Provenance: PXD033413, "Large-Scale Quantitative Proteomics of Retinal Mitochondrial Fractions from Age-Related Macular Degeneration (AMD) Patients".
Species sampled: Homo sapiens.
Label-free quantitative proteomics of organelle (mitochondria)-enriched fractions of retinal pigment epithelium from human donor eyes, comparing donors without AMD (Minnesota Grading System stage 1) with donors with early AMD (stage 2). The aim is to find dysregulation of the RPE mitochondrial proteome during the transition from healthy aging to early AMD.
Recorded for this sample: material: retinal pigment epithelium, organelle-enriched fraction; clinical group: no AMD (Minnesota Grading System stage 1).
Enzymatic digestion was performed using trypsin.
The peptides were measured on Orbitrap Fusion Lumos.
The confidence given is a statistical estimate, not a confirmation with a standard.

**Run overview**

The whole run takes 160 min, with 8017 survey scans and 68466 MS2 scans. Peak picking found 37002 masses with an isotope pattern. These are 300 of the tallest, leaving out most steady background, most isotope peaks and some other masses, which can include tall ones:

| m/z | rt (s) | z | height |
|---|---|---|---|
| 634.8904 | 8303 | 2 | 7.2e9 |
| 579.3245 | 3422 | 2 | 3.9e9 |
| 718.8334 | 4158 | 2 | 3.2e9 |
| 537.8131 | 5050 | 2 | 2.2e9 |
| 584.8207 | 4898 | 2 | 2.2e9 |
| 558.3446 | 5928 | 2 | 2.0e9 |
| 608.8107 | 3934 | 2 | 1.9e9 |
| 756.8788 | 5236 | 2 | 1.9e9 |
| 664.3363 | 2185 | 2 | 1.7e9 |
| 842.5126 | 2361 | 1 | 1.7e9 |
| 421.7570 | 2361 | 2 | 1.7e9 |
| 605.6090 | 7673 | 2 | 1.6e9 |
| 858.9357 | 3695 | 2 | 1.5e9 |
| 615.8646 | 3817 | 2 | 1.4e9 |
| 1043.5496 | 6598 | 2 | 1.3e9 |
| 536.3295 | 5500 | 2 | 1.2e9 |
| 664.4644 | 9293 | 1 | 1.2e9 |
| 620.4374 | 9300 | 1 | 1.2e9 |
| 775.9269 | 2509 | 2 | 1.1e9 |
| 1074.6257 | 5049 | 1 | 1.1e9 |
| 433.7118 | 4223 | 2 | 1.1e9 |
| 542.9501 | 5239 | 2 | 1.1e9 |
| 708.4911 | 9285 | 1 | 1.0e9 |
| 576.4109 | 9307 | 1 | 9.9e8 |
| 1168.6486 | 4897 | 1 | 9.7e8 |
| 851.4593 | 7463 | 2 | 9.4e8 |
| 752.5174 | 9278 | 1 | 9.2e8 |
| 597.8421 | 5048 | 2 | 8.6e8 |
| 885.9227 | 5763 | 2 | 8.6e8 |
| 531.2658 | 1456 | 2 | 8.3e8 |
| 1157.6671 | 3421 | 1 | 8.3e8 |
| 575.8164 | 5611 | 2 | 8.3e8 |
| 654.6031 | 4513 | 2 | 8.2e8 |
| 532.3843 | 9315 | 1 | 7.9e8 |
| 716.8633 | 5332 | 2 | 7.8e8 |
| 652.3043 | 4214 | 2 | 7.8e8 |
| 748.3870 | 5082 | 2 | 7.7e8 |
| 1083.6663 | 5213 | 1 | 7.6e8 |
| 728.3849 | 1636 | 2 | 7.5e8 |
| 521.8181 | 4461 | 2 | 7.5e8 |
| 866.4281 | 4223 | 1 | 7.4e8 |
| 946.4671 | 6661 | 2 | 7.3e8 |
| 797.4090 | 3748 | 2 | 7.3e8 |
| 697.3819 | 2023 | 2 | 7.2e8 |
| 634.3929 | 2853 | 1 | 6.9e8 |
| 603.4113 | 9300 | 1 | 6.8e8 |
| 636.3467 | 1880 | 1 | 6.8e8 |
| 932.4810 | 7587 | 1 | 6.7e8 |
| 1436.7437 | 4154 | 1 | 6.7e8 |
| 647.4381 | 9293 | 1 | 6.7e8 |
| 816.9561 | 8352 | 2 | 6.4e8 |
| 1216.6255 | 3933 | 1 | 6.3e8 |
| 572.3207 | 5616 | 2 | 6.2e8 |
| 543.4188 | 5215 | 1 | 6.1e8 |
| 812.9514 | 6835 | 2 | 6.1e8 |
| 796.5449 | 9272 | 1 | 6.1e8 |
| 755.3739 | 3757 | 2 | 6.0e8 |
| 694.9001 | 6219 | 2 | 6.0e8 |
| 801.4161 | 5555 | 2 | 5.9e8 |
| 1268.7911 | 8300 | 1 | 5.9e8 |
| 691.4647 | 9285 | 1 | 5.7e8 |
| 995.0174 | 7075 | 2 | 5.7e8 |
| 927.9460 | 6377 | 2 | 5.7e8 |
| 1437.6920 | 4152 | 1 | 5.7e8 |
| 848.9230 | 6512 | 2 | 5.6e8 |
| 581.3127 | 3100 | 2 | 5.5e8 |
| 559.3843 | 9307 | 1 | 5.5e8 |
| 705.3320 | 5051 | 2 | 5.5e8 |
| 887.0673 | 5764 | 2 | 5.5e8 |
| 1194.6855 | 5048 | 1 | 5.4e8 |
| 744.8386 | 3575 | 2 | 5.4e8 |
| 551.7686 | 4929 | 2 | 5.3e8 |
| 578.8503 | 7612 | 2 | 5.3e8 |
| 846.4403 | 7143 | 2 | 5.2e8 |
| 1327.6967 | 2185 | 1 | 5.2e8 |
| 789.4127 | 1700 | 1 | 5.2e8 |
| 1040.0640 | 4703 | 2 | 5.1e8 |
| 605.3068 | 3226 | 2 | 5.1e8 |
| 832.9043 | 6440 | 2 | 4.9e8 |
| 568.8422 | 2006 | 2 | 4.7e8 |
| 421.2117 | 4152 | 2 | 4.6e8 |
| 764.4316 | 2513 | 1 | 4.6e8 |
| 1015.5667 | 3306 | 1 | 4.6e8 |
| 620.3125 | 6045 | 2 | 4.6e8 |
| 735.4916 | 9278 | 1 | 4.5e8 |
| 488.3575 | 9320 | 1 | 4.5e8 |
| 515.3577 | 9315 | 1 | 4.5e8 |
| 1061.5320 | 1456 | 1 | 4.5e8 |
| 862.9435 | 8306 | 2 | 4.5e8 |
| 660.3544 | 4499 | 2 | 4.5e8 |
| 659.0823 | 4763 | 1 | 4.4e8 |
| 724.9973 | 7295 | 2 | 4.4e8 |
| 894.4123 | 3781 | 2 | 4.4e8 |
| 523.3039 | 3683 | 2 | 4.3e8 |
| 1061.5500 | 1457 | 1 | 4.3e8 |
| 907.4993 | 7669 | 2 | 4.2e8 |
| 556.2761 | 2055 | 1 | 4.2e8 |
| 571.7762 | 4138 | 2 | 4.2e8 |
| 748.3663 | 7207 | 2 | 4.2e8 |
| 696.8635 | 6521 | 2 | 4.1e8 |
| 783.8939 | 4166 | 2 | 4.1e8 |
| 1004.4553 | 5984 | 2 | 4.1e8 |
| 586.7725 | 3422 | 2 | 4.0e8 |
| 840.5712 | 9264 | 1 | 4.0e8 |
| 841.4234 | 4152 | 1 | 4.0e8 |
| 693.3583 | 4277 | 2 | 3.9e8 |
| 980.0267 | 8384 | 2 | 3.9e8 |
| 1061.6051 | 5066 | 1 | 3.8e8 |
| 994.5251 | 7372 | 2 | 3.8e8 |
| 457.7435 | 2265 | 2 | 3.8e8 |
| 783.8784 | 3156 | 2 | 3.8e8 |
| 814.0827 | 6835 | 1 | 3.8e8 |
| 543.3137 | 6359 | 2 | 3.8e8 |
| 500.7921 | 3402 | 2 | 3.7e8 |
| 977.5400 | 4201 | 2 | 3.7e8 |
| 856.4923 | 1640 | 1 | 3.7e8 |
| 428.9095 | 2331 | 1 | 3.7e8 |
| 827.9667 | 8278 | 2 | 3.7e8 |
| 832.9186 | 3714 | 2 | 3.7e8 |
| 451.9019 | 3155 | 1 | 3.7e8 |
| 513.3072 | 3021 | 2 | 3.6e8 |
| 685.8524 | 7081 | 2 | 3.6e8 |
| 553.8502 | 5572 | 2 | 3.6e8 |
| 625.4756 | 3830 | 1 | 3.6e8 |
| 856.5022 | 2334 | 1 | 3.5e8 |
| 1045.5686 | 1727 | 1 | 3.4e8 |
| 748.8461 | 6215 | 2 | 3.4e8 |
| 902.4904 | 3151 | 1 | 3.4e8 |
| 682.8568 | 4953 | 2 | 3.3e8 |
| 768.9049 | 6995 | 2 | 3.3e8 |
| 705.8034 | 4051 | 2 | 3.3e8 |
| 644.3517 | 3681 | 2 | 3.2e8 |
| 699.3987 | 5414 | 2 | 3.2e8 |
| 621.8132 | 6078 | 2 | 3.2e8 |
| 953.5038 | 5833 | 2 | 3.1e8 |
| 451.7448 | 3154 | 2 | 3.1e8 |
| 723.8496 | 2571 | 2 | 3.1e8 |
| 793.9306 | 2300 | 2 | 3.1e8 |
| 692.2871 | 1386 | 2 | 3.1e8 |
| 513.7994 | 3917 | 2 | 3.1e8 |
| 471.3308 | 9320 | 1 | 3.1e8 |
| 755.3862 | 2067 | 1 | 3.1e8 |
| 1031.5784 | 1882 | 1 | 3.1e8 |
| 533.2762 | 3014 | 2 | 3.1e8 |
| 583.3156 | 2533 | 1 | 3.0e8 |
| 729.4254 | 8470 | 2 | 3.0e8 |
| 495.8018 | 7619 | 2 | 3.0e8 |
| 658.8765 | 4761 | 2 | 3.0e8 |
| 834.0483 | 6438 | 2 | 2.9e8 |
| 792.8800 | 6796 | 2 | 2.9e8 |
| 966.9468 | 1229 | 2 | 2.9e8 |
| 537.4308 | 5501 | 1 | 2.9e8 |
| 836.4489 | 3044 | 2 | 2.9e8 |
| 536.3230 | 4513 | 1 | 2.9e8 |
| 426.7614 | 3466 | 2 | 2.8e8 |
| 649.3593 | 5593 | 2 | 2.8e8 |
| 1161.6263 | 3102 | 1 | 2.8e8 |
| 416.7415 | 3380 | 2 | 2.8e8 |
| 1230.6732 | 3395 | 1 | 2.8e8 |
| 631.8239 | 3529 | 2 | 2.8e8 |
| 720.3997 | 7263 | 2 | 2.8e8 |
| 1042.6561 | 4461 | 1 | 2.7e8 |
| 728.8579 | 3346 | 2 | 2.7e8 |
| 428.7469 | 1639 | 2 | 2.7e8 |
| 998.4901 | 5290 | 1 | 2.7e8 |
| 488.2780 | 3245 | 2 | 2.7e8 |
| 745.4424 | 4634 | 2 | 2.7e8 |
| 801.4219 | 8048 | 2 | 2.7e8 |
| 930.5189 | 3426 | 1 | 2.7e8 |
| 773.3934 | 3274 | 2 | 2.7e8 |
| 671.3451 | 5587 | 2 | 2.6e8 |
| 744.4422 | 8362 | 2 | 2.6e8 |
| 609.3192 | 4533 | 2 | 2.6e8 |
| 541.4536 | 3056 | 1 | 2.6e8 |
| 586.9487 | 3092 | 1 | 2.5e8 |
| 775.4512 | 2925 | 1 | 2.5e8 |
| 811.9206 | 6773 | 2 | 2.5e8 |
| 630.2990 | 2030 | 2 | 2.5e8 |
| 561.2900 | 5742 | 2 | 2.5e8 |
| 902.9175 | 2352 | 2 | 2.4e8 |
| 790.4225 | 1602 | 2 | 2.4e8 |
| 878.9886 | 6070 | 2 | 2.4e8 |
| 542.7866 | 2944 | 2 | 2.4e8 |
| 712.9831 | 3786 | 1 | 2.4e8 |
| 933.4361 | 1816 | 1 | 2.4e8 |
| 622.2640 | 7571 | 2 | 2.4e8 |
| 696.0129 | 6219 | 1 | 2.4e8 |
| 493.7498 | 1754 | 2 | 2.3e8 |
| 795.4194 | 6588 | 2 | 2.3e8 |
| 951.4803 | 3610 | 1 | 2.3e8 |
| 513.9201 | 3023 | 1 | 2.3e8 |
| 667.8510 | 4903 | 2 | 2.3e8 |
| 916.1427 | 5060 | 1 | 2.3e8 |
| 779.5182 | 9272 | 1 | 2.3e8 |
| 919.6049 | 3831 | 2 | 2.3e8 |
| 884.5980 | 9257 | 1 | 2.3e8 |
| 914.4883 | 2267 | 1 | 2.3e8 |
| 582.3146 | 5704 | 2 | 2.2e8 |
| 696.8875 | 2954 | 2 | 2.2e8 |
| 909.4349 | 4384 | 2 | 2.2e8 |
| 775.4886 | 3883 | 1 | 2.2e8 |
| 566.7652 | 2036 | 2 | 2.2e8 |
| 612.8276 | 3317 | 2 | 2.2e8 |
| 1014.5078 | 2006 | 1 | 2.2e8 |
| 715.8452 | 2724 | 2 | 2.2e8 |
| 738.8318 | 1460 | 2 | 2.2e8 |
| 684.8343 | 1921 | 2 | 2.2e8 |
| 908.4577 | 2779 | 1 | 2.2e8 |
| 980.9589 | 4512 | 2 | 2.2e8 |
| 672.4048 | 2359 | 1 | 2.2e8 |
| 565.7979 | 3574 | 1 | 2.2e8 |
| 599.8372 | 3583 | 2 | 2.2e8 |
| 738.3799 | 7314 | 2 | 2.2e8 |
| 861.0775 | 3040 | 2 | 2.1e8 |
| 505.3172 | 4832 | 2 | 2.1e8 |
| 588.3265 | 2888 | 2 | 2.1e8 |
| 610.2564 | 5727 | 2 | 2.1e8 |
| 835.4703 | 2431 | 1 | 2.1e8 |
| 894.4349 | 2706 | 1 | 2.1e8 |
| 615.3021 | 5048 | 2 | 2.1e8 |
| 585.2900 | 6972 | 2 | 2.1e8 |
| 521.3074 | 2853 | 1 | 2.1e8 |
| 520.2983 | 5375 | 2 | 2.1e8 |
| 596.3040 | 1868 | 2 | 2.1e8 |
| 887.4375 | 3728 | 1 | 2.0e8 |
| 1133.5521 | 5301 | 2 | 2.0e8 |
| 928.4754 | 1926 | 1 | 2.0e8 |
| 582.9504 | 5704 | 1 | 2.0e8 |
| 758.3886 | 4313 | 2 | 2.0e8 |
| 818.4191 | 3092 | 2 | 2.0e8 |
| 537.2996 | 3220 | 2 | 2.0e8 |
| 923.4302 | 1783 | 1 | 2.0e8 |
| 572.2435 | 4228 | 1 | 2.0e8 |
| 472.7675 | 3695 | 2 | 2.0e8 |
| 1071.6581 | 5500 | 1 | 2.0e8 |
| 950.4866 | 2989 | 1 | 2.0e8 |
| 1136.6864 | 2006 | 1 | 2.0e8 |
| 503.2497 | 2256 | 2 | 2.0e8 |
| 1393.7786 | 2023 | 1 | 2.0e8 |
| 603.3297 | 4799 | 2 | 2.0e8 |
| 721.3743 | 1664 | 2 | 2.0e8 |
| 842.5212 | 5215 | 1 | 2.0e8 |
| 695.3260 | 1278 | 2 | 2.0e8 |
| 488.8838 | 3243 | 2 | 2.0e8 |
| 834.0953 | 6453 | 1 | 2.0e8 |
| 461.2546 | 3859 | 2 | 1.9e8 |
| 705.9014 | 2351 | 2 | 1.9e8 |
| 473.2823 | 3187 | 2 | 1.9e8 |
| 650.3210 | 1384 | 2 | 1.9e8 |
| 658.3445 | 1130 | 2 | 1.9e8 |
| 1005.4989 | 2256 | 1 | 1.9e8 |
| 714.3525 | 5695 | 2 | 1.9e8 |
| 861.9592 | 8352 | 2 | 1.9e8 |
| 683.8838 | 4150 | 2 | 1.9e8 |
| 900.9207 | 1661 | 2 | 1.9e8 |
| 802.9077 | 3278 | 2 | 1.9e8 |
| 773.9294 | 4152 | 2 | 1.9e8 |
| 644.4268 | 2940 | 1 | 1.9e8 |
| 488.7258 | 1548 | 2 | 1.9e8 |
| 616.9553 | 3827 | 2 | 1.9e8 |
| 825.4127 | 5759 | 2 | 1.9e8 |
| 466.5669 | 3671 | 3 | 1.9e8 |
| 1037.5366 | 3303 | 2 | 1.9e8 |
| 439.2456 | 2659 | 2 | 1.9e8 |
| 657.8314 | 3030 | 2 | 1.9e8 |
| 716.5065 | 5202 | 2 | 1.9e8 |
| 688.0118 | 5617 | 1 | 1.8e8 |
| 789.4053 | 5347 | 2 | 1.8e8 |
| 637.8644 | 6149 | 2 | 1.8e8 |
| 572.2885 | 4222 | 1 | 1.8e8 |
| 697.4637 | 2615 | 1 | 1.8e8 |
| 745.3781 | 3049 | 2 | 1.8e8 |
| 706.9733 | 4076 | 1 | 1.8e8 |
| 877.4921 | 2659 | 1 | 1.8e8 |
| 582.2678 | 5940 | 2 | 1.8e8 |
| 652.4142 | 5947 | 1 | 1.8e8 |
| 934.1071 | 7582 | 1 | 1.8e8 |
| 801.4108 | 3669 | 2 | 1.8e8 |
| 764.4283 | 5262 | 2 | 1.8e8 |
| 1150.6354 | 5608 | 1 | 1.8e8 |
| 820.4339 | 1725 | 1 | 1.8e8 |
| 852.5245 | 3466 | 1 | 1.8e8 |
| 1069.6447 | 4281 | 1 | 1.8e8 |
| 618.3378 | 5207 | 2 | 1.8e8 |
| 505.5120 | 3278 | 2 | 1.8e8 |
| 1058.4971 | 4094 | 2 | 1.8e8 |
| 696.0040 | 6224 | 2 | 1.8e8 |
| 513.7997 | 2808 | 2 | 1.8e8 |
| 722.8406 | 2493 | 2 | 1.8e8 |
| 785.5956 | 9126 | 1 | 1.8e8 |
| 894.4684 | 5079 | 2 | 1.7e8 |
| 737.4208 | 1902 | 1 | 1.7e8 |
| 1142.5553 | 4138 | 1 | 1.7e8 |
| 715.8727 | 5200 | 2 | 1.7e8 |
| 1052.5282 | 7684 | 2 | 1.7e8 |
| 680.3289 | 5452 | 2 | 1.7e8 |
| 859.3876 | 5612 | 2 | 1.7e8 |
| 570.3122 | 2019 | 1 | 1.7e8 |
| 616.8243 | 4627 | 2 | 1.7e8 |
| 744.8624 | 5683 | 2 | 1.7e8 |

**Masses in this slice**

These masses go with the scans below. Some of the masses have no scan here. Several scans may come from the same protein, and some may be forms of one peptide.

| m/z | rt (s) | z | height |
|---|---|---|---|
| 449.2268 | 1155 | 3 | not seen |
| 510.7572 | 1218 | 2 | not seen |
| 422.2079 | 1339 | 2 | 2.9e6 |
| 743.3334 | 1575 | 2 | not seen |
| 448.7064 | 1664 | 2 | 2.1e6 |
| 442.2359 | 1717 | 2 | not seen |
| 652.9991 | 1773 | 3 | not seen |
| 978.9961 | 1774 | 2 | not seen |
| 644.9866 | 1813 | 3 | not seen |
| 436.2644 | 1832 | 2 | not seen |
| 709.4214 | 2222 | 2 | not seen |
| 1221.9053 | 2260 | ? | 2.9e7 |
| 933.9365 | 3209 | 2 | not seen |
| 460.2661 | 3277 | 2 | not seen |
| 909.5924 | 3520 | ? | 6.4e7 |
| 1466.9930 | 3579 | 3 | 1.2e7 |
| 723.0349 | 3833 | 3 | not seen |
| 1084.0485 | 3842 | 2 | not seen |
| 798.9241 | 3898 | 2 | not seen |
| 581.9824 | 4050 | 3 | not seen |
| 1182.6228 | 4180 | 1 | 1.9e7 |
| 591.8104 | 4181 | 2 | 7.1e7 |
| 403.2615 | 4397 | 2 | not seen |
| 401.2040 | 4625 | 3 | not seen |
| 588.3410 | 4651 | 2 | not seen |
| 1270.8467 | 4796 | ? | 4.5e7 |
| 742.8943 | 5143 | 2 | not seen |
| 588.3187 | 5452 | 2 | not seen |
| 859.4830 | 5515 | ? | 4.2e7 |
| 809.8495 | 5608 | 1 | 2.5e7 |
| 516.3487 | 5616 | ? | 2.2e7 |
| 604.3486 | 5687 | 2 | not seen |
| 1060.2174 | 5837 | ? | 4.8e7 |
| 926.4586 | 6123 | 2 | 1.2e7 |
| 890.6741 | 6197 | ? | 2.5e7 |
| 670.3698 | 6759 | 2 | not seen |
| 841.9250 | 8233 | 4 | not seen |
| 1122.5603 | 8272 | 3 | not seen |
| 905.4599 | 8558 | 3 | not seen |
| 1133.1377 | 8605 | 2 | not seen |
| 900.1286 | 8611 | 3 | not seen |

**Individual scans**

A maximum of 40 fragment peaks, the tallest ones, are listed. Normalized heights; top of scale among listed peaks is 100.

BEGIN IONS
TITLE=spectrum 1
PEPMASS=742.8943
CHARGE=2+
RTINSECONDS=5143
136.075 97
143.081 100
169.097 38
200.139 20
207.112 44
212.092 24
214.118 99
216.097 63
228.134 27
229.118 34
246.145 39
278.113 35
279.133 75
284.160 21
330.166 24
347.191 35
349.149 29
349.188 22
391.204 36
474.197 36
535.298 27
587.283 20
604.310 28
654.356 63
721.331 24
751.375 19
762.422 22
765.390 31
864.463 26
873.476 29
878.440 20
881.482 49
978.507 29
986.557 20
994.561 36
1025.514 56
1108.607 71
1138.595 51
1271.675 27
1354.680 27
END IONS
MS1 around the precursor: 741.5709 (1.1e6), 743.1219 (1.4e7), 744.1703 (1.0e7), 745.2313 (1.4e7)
Ranked matches:
1. AAAYNLVQHGITNL, very high, 99%
Annotated peaks:
b2 143.081
b3 214.118
imm(Y) 136.075
y10 1108.607
TN internal 216.097
y6 654.356
b10 1025.514
b11 1138.595
y8 881.482
y2 246.145
b5-NH3 474.197
y9 994.561
y3 347.191
YN internal 278.113
y2-NH3 229.118
y7-NH3 765.390
AYN internal 349.149
b6 604.310
y2-H2O 228.134
y11 1271.675
y8-NH3 864.463
y3-NH3 330.166
b6-NH3 587.283

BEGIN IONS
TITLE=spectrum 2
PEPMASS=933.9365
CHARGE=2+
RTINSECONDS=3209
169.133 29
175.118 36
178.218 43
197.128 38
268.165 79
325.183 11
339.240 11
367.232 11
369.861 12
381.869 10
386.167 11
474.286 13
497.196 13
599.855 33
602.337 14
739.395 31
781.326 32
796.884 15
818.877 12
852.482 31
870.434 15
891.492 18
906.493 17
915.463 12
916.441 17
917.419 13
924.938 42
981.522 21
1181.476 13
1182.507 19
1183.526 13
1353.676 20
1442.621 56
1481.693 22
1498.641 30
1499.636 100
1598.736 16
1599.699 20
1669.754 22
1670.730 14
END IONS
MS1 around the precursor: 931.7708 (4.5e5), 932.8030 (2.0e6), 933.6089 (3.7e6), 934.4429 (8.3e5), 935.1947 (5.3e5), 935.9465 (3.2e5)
Ranked matches:
1. QEQGAENEELHQLWR, very high, 99%
Annotated peaks:
parent-H2O^2 924.938
y1 175.118
y6 852.482
y5 739.395
y12 1481.693
y7 981.522
y13-NH3^2 796.884
y4 602.337
b5-NH3 497.196
y3 474.286
b3 386.167

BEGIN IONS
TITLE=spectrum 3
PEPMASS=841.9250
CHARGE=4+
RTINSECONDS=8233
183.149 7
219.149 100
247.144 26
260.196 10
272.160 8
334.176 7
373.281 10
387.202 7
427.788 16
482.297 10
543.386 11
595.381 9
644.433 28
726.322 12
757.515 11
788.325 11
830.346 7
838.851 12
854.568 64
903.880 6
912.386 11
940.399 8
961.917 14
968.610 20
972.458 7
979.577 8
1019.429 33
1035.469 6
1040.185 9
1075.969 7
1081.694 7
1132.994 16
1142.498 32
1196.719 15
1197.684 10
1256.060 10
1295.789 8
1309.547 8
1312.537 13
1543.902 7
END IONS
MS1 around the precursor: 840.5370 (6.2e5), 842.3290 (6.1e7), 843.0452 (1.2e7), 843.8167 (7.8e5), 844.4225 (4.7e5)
Ranked matches:
1. FVSAIEGMHPNQEDHETFVDINPLTGIILK, very high, 99%
Annotated peaks:
a2 219.149
y8 854.568
b20^2 1142.498
y6 644.433
b2 247.144
y9 968.610
y8^2 427.788
y11 1196.719
b17^2 961.917
y7 757.515
y5 543.386
b22^2 1256.060
y3 373.281
PLTGI internal 482.297
y2 260.196
PLTGII internal 595.381
y28^3 1040.185
SAI internal 272.160
y12 1295.789
y14 1543.902
b3 334.176
b9 972.458
b4-H2O 387.202
y10 1081.694

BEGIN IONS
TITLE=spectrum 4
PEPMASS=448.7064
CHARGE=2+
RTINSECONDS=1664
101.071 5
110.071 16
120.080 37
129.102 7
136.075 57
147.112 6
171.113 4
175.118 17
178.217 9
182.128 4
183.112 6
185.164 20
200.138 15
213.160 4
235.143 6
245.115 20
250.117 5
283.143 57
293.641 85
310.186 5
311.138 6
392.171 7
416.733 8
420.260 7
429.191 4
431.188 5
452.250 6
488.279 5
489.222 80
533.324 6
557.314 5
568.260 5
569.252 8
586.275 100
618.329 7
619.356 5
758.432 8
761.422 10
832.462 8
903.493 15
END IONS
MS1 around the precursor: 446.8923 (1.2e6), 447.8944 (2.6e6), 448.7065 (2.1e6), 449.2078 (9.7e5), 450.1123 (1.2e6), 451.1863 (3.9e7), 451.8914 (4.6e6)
Ranked matches:
1. FYPPGC[Carbamidomethyl]R, high, 95%
Annotated peaks:
y5 586.275
y5^2 293.641
y4 489.222
imm(Y) 136.075
a2 283.143
imm(F) 120.080
y4^2 245.115
y1 175.118
y5-NH3 569.252
y3 392.171
b2 311.138

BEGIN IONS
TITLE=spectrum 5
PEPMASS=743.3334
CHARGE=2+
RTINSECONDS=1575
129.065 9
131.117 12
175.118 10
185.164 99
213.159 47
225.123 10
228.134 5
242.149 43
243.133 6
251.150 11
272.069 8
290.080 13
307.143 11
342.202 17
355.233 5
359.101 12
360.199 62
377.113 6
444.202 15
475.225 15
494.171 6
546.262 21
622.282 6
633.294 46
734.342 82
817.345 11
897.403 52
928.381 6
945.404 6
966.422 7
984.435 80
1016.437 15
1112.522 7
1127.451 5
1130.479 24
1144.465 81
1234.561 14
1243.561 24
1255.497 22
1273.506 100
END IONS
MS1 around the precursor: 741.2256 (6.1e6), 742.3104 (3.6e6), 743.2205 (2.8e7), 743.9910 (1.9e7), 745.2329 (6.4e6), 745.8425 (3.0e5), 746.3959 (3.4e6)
Ranked matches:
1. VIEC[Carbamidomethyl]SYTSADGQR, very high, 99%
Annotated peaks:
y11 1273.506
a2 185.164
y7 734.342
y10 1144.465
y9 984.435
y3 360.199
y8 897.403
b2 213.159
y6 633.294
y11-H2O 1255.497
y5 546.262
b3 342.202
y4 475.225
EC[Carbamidomethyl] internal 290.080
EC[Carbamidomethyl]S-H2O internal 359.101
y1 175.118
IE-H2O internal 225.123
EC[Carbamidomethyl]-H2O internal 272.069
y9-H2O 966.422
EC[Carbamidomethyl]S internal 377.113
IE internal 243.133

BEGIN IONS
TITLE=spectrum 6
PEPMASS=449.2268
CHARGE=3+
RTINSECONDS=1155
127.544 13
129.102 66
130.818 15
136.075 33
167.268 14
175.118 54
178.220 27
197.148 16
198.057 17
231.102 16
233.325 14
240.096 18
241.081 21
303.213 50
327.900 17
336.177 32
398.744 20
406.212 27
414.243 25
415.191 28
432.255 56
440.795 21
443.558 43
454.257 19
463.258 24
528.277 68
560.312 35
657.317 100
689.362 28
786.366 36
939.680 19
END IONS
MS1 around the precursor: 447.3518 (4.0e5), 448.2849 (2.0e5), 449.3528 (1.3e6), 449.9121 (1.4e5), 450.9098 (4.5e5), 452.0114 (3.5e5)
Ranked matches:
1. ERELEEQEKR, very high, 98%
Annotated peaks:
b5 657.317
b4 528.277
y3 432.255
y1 175.118
y2 303.213
parent-NH3^3 443.558
b6 786.366
y4 560.312
y5-H2O^2 336.177
b3 415.191
y5 689.362
y9^3 406.212
y3-H2O 414.243

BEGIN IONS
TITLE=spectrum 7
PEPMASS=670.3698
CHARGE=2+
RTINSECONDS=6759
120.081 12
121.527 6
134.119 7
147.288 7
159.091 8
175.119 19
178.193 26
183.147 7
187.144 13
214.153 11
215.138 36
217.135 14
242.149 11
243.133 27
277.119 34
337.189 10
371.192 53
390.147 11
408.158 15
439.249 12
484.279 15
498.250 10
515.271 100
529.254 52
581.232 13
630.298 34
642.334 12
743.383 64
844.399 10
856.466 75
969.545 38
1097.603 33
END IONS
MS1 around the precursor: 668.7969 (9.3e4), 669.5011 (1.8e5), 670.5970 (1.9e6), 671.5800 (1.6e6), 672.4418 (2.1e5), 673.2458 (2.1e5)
Ranked matches:
1. LEQLLLDGPWR, very high, 99%
Annotated peaks:
y4 515.271
y7 856.466
y6 743.383
b3 371.192
y8 969.545
a2 215.138
y5 630.298
y9 1097.603
b2 243.133
y1 175.119
b4 484.279
QL-CO internal 214.153
QL internal 242.149
y4-NH3 498.250
imm(W) 159.091

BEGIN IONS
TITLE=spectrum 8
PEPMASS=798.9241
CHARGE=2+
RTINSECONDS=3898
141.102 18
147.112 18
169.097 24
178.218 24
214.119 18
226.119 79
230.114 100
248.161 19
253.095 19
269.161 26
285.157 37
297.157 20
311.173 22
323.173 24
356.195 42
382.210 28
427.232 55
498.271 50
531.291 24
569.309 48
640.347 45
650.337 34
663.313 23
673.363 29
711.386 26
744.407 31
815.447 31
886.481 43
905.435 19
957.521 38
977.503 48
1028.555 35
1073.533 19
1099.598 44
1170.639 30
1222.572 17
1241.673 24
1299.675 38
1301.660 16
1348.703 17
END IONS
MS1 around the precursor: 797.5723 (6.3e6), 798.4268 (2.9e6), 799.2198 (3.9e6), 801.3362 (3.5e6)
Ranked matches:
1. AAAAAAAAAAAAAAAGAGAGAK, very high, 99%
Annotated peaks:
b6 427.232
b7 498.271
b8 569.309
b9 640.347
y15 1099.598
y12 886.481
b5 356.195
y13 957.521
b4 285.157
y14 1028.555
y11 815.447
y10 744.407
y16 1170.639
y9 673.363
b10 711.386
y7 531.291
y17 1241.673
b3 214.119
y1 147.112

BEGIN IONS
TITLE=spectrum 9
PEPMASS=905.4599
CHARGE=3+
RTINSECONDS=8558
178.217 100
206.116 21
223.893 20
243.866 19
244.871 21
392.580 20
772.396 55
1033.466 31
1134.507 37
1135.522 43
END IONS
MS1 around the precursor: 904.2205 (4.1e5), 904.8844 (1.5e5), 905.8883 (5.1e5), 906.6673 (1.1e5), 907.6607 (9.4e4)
Ranked matches:
1. M[Oxidation]EELLLAPALLEQLTC[Carbamidomethyl]TPGSGELGR, low, 60%
2. another sequence or form, low, 40%
Annotated peaks:
y8 772.396
y11 1134.507
y10 1033.466

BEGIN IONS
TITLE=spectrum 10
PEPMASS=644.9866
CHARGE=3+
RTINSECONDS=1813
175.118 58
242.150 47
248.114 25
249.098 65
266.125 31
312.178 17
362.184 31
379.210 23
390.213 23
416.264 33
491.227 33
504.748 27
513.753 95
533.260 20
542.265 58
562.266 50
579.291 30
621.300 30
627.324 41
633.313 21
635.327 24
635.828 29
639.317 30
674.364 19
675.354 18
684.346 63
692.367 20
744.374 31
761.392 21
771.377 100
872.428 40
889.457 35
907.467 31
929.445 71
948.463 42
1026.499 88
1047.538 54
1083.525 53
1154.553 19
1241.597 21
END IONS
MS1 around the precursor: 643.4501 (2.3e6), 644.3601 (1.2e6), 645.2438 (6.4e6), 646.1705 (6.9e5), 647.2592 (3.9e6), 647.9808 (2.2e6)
Ranked matches:
1. QHLEALSAGPGTSGSHLDR, very high, 99%
Annotated peaks:
y7 771.377
y10^2 513.753
y10 1026.499
y9 929.445
b2-NH3 249.098
y6 684.346
y1 175.118
y11^2 542.265
y11 1083.525
b5-NH3 562.266
y5 627.324
y8 872.428
b9-H2O 889.457
b4-NH3 491.227
b2 266.125
b3-NH3 362.184
b9 907.467
parent-NH3^3 639.317
b5 579.291
y13^2 621.300
y10-H2O^2 504.748
b2-H2O 248.114
b7^2 390.213
b3 379.210
b7-H2O 761.392
y13 1241.597
b6 692.367
y11-H2O^2 533.260
b6-H2O 674.364
y12 1154.553
b6-NH3 675.354

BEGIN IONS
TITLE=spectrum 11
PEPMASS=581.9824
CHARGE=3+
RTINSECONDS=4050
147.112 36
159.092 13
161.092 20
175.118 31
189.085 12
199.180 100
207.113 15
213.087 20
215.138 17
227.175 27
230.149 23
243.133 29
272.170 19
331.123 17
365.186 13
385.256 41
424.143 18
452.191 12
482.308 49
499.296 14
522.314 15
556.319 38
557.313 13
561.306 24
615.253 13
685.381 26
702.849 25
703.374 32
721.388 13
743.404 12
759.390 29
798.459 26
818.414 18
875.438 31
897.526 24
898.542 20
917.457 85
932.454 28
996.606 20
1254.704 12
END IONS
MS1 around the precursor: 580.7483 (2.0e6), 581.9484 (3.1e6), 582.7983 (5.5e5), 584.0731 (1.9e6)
Ranked matches:
1. LIIEETKPC[Carbamidomethyl]VPVSMK, high, 90%
Annotated peaks:
a2 199.180
y8 917.457
y1 147.112
y13^2 759.390
b2 227.175
y12^2 702.849
y5 561.306
y3 365.186

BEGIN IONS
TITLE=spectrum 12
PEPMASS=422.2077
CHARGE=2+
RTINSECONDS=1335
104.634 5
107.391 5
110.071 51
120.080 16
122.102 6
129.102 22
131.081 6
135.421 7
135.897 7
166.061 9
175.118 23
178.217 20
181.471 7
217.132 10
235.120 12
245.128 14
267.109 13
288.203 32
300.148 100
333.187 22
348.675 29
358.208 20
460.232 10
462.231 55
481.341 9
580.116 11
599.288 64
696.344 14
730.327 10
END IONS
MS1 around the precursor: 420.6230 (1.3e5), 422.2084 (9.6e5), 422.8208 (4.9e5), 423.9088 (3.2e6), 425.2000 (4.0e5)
Ranked matches:
1. FPHESAR, very high, 99%
Annotated peaks:
y5^2 300.148
y5 599.288
y4 462.231
imm(H) 110.071
y6^2 348.675
y1 175.118
y3 333.187
imm(F) 120.080
y6 696.344
b2 245.128
HE internal 267.109
PH internal 235.120
a2 217.132

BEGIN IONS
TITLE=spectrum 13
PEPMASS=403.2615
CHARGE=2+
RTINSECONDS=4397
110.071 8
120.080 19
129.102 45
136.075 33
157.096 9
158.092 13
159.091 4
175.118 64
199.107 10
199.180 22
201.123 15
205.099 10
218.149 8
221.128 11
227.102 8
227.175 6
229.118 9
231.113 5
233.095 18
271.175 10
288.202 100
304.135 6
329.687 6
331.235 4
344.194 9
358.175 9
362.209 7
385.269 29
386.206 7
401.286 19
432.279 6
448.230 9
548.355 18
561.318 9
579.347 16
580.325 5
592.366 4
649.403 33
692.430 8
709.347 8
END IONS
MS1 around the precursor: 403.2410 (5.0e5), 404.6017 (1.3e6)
Ranked matches:
1. ILFTLAK, very high, 99%
Annotated peaks:
y1-H2O 129.102
a2 199.180
imm(F) 120.080
y5 579.347
y2-NH3 201.123
y6 692.430
y2 218.149
y4 432.279
b2 227.175
y3 331.235

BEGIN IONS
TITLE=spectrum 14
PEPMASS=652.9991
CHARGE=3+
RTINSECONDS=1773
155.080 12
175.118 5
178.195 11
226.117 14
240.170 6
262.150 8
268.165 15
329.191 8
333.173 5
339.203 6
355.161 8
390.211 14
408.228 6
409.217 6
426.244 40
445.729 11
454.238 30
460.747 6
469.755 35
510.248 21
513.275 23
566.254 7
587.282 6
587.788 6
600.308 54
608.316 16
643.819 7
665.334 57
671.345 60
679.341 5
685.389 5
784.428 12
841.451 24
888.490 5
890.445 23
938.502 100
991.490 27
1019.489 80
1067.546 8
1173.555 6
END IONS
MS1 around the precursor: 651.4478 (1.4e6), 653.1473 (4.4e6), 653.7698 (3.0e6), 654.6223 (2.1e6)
Ranked matches:
1. RPAEPGGPQEPGLASSPPGR, very high, 99%
Annotated peaks:
y10 938.502
b10 1019.489
y7 671.345
b7 665.334
y6 600.308
y4 426.244
y10^2 469.755
b4 454.238
a10 991.490
y9 841.451
y5 513.275
b9 890.445
b10^2 510.248
b6 608.316
PGL internal 268.165
PQ internal 226.117
PG internal 155.080
y8 784.428
b9^2 445.729
y3 329.191
y11 1067.546
PQE internal 355.161
b13^2 643.819
PGGPQE internal 566.254
y4-NH3 409.217
b12^2 iso1 587.788
b12 1173.555
y10-H2O^2 460.747
b12^2 587.282
PGLA internal 339.203
y1 175.118
b14^2 679.341
b7^2 333.173

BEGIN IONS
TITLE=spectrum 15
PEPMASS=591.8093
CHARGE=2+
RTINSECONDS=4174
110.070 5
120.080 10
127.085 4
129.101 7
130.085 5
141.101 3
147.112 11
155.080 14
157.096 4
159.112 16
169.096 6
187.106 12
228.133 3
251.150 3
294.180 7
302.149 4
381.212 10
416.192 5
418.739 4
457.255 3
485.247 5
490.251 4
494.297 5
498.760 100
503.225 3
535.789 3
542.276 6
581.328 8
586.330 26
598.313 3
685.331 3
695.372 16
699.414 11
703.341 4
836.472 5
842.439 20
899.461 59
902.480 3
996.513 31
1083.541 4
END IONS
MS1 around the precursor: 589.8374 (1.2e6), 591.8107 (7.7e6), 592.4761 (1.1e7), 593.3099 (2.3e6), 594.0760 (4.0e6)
Ranked matches:
1. VSPGFNSLSFK, very high, 99%
Annotated peaks:
y9^2 498.760
y8 899.461
y9 996.513
y7 842.439
y6 695.372
a2 159.112
PG internal 155.080
b2 187.106
y1 147.112
imm(F) 120.080
y3 381.212
y5 581.328
y1-H2O 129.101
y2 294.180
y10^2 542.276
b2-H2O 169.096
y1-NH3 130.085
y4 494.297
PGFN internal 416.192
PG-CO internal 127.085
PGF internal 302.149
y9-NH3^2 490.251
y10 1083.541
PGFNS internal 503.225

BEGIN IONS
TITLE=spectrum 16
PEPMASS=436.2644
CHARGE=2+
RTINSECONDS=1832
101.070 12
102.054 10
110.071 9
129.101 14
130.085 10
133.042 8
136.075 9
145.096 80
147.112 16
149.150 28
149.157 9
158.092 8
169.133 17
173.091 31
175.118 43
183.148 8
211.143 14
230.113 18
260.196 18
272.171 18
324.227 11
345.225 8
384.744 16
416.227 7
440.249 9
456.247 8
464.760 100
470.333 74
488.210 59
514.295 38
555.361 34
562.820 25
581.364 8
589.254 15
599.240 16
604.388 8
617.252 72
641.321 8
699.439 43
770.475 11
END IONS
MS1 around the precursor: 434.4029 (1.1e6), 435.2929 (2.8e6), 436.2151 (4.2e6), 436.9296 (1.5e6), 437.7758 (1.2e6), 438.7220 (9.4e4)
Ranked matches:
1. TATQPLLK, very high, 99%
Annotated peaks:
a2 145.096
y4 470.333
y6 699.439
b2 173.091
y2 260.196
y1 147.112
y1-H2O 129.101
imm(Q) 101.070
PLL internal 324.227
y7 770.475
y1-NH3 130.085
TQPL internal 440.249
y5-NH3 581.364
Another precursor seems to contribute: TRDDEPVC[Carbamidomethyl]GRPLGIR/4 at m/z 435.97, with y1 175.118, y3 345.225, b4 488.210, y5 555.361, b5 617.252

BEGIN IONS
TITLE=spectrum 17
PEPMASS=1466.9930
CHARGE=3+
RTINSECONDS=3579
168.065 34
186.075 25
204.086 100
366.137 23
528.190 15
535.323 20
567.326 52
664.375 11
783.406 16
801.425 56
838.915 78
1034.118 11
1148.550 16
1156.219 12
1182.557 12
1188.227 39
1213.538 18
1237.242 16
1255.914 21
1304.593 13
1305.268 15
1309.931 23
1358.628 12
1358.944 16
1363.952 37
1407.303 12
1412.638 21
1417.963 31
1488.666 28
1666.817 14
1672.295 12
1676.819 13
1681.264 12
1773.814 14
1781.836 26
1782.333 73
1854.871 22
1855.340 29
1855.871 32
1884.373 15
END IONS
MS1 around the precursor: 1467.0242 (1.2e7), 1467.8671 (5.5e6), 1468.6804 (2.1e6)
Ranked matches:
1. VVRPDSELGERPPEDN[Glycan:HexNAc2Hex3Fuc1]QSFQYDHEAFLGK isolated at M+1, high, 90%
Annotated peaks:
ox HexNAc 204.086
b15^2 838.915
Y1^2 iso1 1782.333
y7 801.425
b5 567.326
Y1^3 1188.227
Y4^3 1363.952
ox HexNAc-2H2O 168.065
Y5^3 1417.963
Y1^2 1781.836
ox HexNAc-H2O 186.075
Y3^3 1309.931
ox HexHexNAc 366.137
Y1+Fuc^2 1854.871
Y2^3 1255.914
y5 535.323
b7 783.406
ox Hex2HexNAc 528.190
b15 1676.819
Y2+Fuc^3 1304.593
y6 664.375

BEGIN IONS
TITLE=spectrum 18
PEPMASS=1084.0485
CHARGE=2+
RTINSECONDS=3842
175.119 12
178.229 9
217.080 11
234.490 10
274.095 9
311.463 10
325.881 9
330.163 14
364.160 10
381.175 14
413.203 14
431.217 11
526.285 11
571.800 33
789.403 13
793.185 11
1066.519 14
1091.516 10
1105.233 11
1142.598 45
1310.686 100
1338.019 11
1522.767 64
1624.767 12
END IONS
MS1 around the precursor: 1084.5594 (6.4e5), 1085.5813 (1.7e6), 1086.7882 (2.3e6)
Ranked matches:
1. SELTLTPDPAPPMAHSPLHR, high, 90%
Annotated peaks:
y12 1310.686
y14 1522.767
y10 1142.598
y10^2 571.800
b4-H2O 413.203
b3 330.163
y1 175.119
b4 431.217
b5-H2O 526.285
b2 217.080

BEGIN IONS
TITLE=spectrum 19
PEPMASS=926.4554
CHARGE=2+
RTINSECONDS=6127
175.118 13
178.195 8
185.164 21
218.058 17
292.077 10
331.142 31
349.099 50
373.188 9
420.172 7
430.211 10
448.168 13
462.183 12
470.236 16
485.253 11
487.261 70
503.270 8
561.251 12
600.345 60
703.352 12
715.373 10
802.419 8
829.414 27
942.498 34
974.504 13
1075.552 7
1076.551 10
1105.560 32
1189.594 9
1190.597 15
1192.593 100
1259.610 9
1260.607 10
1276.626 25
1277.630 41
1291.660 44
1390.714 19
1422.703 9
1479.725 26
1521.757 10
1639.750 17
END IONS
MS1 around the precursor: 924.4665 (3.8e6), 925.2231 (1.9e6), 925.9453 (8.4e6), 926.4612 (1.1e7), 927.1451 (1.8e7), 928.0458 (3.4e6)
Ranked matches:
1. LVC[Carbamidomethyl]GMVSYLNDLPSQR, very high, 99%
Annotated peaks:
y10 1192.593
y4 487.261
y5 600.345
C[Carbamidomethyl]GM internal 349.099
y11 1291.660
y8 942.498
y9 1105.560
y7 829.414
y13 1479.725
a2 185.164
y14 1639.750
C[Carbamidomethyl]G internal 218.058
y4-NH3 470.236
VC[Carbamidomethyl]GM internal 448.168
y1 175.118
b5 561.251
b4 430.211
y6 715.373
y12 1422.703
b3 373.188
Another precursor seems to contribute: AVC[Carbamidomethyl]MLSNTTAVAEAWAR/2 at m/z 925.95, with b3 331.142, b4 462.183, y4 503.270, y6 703.352, y7 802.419, y9 974.504, y10 1075.552, y11 1189.594, y12 1276.626

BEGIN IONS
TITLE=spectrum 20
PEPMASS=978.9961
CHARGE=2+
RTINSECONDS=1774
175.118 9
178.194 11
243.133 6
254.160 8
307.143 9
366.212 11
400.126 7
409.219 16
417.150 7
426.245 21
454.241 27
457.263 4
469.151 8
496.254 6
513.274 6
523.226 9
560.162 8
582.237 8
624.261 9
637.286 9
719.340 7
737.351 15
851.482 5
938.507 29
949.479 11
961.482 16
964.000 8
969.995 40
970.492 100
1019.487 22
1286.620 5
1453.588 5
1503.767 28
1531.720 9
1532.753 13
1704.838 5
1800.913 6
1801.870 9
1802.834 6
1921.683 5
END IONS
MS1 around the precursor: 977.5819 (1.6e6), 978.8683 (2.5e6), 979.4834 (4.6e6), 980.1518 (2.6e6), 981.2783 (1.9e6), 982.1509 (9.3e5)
Same neutral mass as scan 14, in a different charge state and at about the same time. Shared peaks include that scan's b4, b10, y1, y4, y5 and y10.
Ranked matches:
1. RPAEPGGPQEPGLASSPPGR, high, 90%
Annotated peaks:
parent-NH3^2 970.492
parent-H2O^2 969.995
y10 938.507
y16 1503.767
b4 454.241
b10 1019.487
y4 426.245
y4-NH3 409.219
b16 1531.720
y1 175.118
b2 254.160
y5-NH3 496.254
y19 1800.913
y5 513.274

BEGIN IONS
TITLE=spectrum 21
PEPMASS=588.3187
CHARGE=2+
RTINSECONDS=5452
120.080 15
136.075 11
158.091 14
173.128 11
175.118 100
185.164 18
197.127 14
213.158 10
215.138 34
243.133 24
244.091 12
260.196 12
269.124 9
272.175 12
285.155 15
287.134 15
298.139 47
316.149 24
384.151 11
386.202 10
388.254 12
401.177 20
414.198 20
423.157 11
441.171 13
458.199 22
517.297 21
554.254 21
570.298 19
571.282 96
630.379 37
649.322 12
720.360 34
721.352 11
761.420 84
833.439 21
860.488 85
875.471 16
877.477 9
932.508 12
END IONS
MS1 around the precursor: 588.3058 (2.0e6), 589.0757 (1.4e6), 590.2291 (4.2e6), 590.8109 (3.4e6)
Ranked matches:
1. DSIVMLEQLK, very high, 99%
Annotated peaks:
y7 860.488
y6 761.420
b3-H2O 298.139
y5 630.379
b3 316.149
y4 517.297
y2 260.196
y3 388.254

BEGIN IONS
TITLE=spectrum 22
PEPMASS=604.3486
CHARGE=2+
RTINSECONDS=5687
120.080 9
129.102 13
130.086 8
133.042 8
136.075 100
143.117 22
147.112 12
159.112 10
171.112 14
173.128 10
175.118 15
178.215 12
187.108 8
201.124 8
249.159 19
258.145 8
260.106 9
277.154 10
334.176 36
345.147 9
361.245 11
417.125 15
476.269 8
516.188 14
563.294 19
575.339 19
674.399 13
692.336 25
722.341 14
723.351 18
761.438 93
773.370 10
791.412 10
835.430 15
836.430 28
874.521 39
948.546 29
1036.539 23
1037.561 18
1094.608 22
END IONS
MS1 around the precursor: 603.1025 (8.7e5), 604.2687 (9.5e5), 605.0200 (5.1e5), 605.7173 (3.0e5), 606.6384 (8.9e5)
Ranked matches:
1. LGYISVVDTLK, very high, 99%
Annotated peaks:
imm(Y) 136.075
y7 761.438
y8 874.521
b3 334.176
y10 1094.608
a2 143.117
YI-CO internal 249.159
y5 575.339
b2 171.112
y1-H2O 129.102
y1 147.112
y3 361.245
SV-CO internal 159.112
YI internal 277.154
IS-CO internal 173.128
IS internal 201.124
y1-NH3 130.086
y4 476.269
SV internal 187.108

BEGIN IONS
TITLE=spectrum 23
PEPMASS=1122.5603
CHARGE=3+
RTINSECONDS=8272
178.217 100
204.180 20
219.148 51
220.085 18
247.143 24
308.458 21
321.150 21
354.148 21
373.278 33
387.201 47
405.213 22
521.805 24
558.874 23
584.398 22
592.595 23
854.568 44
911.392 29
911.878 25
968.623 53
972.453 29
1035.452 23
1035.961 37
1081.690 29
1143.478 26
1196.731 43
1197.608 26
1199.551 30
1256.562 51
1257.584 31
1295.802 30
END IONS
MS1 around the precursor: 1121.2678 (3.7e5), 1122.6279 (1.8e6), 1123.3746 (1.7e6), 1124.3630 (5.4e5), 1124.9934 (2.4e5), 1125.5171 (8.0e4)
Against scan 3, this peptide measures about 0.99 Da heavier. Recurring here: that scan's b2, b9, y3, y8, y9, y10, y11 and y12. Shifted by that mass, divided by the ion's charge: that scan's b22^2 to 1256.562.
Ranked matches:
1. FVSAIEGMHPN[Deamidated]QEDHETFVDINPLTGIILK, low, 60%
2. FVSAIEGMHPNQ[Deamidated]EDHETFVDINPLTGIILK, very low, 10%
3. another sequence or form, very low, 30%
These differ only in where the modification sits.
Annotated peaks under the best match:
y9 968.623
a2 219.148
b22^2 1256.562
b4-H2O 387.201
y8 854.568
y11 1196.731
b18^2 1035.961
y3 373.278
b21^2 1199.551
y12 1295.802
b9 972.453
y10 1081.690
y21^2 1197.608
b16^2 911.878
b2 247.143
b4 405.213

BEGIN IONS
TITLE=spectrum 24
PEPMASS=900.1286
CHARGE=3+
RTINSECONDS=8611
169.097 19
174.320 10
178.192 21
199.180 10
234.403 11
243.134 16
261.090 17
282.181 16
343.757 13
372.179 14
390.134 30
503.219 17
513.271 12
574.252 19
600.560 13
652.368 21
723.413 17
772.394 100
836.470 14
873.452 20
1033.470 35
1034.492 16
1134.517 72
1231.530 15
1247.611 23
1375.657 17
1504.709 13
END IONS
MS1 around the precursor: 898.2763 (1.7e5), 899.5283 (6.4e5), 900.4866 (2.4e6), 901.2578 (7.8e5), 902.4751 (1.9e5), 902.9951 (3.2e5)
Ranked matches:
1. MEELLLAPALLEQLTC[Carbamidomethyl]TPGSGELGR, high, 90%
Annotated peaks:
y8 772.394
y11 1134.517
y10 1033.470
b3 390.134
y12 1247.611
PALLEQ internal 652.368
y9 873.452
AP internal 169.097
y13 1375.657
b4 503.219
b2 261.090
EL internal 243.134
LAP internal 282.181
EEL internal 372.179
y14 1504.709
y5-H2O 513.271

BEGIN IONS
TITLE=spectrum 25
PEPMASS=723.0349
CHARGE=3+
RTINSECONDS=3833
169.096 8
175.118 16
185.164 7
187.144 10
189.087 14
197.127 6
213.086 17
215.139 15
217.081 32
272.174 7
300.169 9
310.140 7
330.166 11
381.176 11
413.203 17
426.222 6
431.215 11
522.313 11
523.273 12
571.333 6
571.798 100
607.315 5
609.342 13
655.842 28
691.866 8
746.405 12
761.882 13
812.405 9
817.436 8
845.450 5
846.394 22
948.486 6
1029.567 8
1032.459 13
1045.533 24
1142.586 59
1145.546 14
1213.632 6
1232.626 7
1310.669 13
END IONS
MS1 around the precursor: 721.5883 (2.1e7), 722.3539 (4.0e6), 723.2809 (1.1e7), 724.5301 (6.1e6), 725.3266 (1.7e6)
The same neutral mass as scan 18, at another charge and at about the same time. Shared peaks include that scan's b2, b3, b4, y1, y10, y10^2 and y12.
Ranked matches:
1. SELTLTPDPAPPMAHSPLHR, very high, 99%
Annotated peaks:
y10^2 571.798
y10 1142.586
b2 217.081
y12^2 655.842
y9 1045.533
PD internal 213.086
b4-H2O 413.203
y1 175.118
LT internal 215.139
a2 189.087
y14^2 761.882
y12 1310.669
y5 609.342
y6 746.405
y9^2 523.273
b4 431.215
PDPA internal 381.176
b3 330.166
y4 522.313
LT-CO internal 187.144
y15^2 812.405
PA internal 169.096
y7 817.436
PDP internal 310.140
y11 1213.632
y8 948.486
LT-H2O internal 197.127
y11^2 607.315

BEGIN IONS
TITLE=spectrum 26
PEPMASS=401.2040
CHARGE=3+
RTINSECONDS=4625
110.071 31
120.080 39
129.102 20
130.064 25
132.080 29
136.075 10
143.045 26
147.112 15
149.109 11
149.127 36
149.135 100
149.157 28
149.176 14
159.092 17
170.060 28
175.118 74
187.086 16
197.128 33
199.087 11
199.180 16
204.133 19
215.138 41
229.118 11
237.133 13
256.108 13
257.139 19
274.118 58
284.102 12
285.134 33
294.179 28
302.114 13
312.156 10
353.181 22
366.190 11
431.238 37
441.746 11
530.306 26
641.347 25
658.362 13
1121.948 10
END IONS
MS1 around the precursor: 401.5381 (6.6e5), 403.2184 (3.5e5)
Ranked matches:
1. DWELQVHFK, very high, 99%
Annotated peaks:
a2 274.118
imm(F) 120.080
y3 431.238
imm(H) 110.071
y2 294.179
y4 530.306
y1-H2O 129.102
imm(W) 159.092
y1 147.112
y5 658.362
b2 302.114
b2-H2O 284.102
y7-H2O^2 441.746

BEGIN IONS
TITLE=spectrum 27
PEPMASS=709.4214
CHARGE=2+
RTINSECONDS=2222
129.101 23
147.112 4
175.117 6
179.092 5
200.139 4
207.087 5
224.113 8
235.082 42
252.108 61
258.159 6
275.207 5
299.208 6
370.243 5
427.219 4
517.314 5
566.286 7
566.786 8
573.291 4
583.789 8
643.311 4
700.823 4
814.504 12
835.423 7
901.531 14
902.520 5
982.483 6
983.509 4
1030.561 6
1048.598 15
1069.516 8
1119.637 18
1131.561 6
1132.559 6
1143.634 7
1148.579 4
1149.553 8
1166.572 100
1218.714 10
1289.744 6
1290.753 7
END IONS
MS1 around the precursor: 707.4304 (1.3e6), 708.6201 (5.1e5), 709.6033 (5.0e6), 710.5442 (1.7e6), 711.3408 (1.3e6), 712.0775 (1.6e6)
Ranked matches:
1. KAVAFSPVTELKK, very high, 99%
Annotated peaks:
y1-H2O 129.101
y10 1119.637
y9 1048.598
y7 814.504
y11 1218.714
y12 iso1 1290.753
b11 1143.634
y12 1289.744
b3 299.208
b10 1030.561
y2 275.207
b4 370.243
b5 517.314
y1 147.112
PVTE internal 427.219
b2 200.139
Another precursor seems to contribute: NHPSFYVFNHR/2 at m/z 709.34, with y1 175.117, b2 252.108, y4 573.291, y6 835.423, y7 982.483, y8 1069.516, y9 1166.572

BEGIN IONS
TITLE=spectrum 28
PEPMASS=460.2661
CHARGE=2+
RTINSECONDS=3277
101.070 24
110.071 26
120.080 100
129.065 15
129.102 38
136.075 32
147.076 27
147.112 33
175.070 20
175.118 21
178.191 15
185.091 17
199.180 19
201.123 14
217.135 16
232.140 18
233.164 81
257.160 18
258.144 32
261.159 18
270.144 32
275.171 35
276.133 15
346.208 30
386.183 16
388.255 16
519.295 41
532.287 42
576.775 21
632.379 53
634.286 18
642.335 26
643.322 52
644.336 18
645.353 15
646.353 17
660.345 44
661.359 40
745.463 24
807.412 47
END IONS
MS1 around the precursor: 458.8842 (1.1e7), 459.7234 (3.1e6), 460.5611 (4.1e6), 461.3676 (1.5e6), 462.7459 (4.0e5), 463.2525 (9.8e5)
Ranked matches:
1. SSLIMLQK, very high, 99%
Annotated peaks:
y5 632.379
y4 519.295
y1-H2O 129.102
y2 275.171
y1 147.112
b3-H2O 270.144
y2-NH3 258.144
a2 147.076
y6 745.463
imm(Q) 101.070
b2 175.070
y2-H2O 257.160
y3 388.255

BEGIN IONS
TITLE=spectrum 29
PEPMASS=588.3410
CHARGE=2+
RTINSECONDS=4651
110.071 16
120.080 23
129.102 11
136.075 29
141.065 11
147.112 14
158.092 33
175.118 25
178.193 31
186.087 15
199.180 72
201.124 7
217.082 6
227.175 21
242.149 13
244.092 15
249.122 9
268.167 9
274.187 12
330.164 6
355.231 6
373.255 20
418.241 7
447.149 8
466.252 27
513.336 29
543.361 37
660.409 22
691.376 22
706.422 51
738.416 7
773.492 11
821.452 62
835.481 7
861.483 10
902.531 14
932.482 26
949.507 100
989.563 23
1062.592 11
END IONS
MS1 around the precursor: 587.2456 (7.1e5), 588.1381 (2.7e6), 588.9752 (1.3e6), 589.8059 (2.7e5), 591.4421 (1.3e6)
Ranked matches:
1. LLQDYGLVVR, very high, 99%
Annotated peaks:
y8 949.507
a2 199.180
y7 821.452
y6 706.422
y5 543.361
y1-NH3 158.092
imm(Y) 136.075
y8-H2O^2 466.252
y8-NH3 932.482
y1 175.118
b2 227.175
y3 373.255
QD internal 244.092
LQ internal 242.149
y2 274.187
y9 1062.592
b3 355.231
Another precursor seems to contribute: NASELFPAVVK/2 at m/z 587.82, with y1 147.112, b2 186.087, y5 513.336, y6 660.409, y7 773.492, y8 902.531, y9 989.563

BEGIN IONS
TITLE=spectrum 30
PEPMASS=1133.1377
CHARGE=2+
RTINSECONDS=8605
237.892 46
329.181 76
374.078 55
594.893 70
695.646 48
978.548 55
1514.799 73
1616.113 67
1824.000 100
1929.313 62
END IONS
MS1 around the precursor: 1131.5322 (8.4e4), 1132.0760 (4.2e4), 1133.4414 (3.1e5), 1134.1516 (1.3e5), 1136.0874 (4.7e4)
Ranked matches:
1. TLNIPVLTVIEWSQVHFLR, low, 60%
2. another sequence or form, low, 40%
Annotated peaks:
y15 1824.000
b3 329.181
y12 1514.799

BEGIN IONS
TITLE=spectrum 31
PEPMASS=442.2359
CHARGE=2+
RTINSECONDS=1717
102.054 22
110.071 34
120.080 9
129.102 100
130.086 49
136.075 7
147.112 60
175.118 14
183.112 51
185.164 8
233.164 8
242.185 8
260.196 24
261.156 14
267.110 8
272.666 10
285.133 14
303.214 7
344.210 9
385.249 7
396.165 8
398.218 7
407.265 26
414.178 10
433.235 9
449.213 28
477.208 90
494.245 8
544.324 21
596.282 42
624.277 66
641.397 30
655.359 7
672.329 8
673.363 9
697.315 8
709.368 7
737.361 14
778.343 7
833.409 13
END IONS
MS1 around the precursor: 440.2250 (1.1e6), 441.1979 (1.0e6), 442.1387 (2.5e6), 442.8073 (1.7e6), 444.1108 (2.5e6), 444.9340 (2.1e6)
Ranked matches:
1. E[Dehydrated]VEHFLK, high, 85%
2. another sequence or form, very low, 15%
Annotated peaks:
y1-H2O 129.102
b4 477.208
b5 624.277
y1 147.112
a2 183.112
y1-NH3 130.086
a5 596.282
imm(H) 110.071
a4 449.213
y3 407.265
y2 260.196
imm(E) 102.054
y4 544.324
b6 737.361
HF internal 285.133
y4^2 272.666
EHF internal 414.178
imm(F) 120.080
parent-H2O^2 433.235
y5 673.363
EHF-H2O internal 396.165
EH internal 267.110
y2-H2O 242.185
HFL internal 398.218
a6 709.368
y5-H2O 655.359

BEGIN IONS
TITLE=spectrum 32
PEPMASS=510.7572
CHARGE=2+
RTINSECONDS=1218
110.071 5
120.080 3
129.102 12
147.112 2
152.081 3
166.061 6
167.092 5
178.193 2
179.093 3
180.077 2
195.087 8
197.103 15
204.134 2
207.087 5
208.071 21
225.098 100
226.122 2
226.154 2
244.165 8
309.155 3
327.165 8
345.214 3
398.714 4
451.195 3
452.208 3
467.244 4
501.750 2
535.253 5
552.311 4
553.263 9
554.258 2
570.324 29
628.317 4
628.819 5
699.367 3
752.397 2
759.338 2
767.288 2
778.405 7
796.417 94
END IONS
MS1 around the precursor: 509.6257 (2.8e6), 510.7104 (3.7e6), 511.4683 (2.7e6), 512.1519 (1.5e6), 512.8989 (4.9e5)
Ranked matches:
1. SHPEPQTPK, very high, 99%
Annotated peaks:
b2 225.098
y7 796.417
y5 570.324
a2 197.103
y1-H2O 129.102
PEPQT internal 553.263
y2 244.165
PQT internal 327.165
y7-H2O 778.405
imm(H) 110.071
b2-H2O 207.087
y5-H2O 552.311
y7^2 398.714
y8^2 467.244
y3 345.214
y6 699.367
PQT-H2O internal 309.155
b4 451.195
b7-H2O 759.338
parent-H2O^2 501.750
y1 147.112
y2-H2O 226.154

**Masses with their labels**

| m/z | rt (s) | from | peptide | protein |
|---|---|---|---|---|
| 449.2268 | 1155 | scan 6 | ERELEEQEKR | USP47 |
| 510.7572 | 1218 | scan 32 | SHPEPQTPK | TGOLN2 |
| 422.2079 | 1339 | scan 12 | FPHESAR | SKIC3 |
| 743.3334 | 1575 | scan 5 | VIEC[Carbamidomethyl]SYTSADGQR | DHCR7 |
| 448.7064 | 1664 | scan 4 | FYPPGC[Carbamidomethyl]R | TMT1B (or a close relative) |
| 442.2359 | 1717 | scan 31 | E[Dehydrated]VEHFLK | SLC16A3 (or a close relative) |
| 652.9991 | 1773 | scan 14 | RPAEPGGPQEPGLASSPPGR | ABCA2 |
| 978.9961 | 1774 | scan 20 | RPAEPGGPQEPGLASSPPGR | ABCA2 |
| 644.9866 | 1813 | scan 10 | QHLEALSAGPGTSGSHLDR | ABCA2 |
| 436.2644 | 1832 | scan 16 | TATQPLLK | SLC12A2 |
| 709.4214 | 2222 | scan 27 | KAVAFSPVTELKK | PFKL |
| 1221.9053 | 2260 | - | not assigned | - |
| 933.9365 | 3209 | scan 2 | QEQGAENEELHQLWR | SKIC3 |
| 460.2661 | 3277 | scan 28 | SSLIMLQK | GRAMD1C |
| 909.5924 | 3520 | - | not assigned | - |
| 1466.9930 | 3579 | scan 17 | VVRPDSELGERPPEDN[Glycan:HexNAc2Hex3Fuc1]QSFQYDHEAFLGK isolated at M+1 | RCN1 |
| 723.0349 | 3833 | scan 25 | SELTLTPDPAPPMAHSPLHR | SPHK2 |
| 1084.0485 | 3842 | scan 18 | SELTLTPDPAPPMAHSPLHR | SPHK2 |
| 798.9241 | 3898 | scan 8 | AAAAAAAAAAAAAAAGAGAGAK | SLC12A2 |
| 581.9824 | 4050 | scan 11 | LIIEETKPC[Carbamidomethyl]VPVSMK | ANK3 |
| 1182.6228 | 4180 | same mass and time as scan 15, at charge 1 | VSPGFNSLSFK | TLCD4 |
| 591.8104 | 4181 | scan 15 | VSPGFNSLSFK | TLCD4 |
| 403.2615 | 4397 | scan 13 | ILFTLAK | IFT122 |
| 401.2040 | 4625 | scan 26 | DWELQVHFK | LMAN2L |
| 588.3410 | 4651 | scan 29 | LLQDYGLVVR | EXD2 |
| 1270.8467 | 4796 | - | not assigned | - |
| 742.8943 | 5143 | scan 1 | AAAYNLVQHGITNL | PFKL |
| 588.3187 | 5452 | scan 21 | DSIVMLEQLK | GRAMD1C |
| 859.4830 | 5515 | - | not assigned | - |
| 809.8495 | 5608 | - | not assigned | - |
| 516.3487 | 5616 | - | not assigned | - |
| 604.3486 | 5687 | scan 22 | LGYISVVDTLK | ANK3 (or a close relative) |
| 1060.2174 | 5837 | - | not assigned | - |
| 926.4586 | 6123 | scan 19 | LVC[Carbamidomethyl]GMVSYLNDLPSQR | ACOX1 |
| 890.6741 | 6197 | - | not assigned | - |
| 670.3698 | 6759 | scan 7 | LEQLLLDGPWR | CDC42BPB |
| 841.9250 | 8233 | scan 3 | FVSAIEGMHPNQEDHETFVDINPLTGIILK | SCARB2 |
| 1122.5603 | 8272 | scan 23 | FVSAIEGMHPN[Deamidated]QEDHETFVDINPLTGIILK (uncertain) | SCARB2, if the peptide is right |
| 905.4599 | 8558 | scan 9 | M[Oxidation]EELLLAPALLEQLTC[Carbamidomethyl]TPGSGELGR (uncertain) | ABCA2, if the peptide is right |
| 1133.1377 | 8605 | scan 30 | TLNIPVLTVIEWSQVHFLR (uncertain) | SCARB2, if the peptide is right |
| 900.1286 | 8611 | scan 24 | MEELLLAPALLEQLTC[Carbamidomethyl]TPGSGELGR | ABCA2 |

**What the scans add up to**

- Scans 1 and 27: 2 peptides of ATP-dependent 6-phosphofructokinase, liver type (PFKL, P17858). These scans cover residues 100-113 and 715-727 of its 780 residues.
- Scans 2 and 12: 2 peptides of Superkiller complex protein 3 (SKIC3, Q6PGP7). These scans cover residues 147-161 and 215-221 of its 1564 residues.
- Scans 8 and 16: 2 peptides of Solute carrier family 12 member 2 (SLC12A2, P55011). These scans cover residues 93-114 and 984-991 of its 1212 residues.
- Scans 10, 14, 20 and 24: 3 peptides of ATP-binding cassette sub-family A member 2 (ABCA2, Q9BZC7). These scans cover residues 125-143, 224-248 and 1223-1242 of its 2435 residues. Scan 9 may belong here too.
- Scans 11 and 22: 2 peptides of Ankyrin-3 (ANK3, Q12955). These scans cover residues 806-816 and 4313-4327 of its 4377 residues. 1 of the peptides could also come from a close relative.
- Scans 21 and 28: 2 peptides of Protein Aster-C (GRAMD1C, Q8IYS0). These scans cover residues 629-646 of its 662 residues.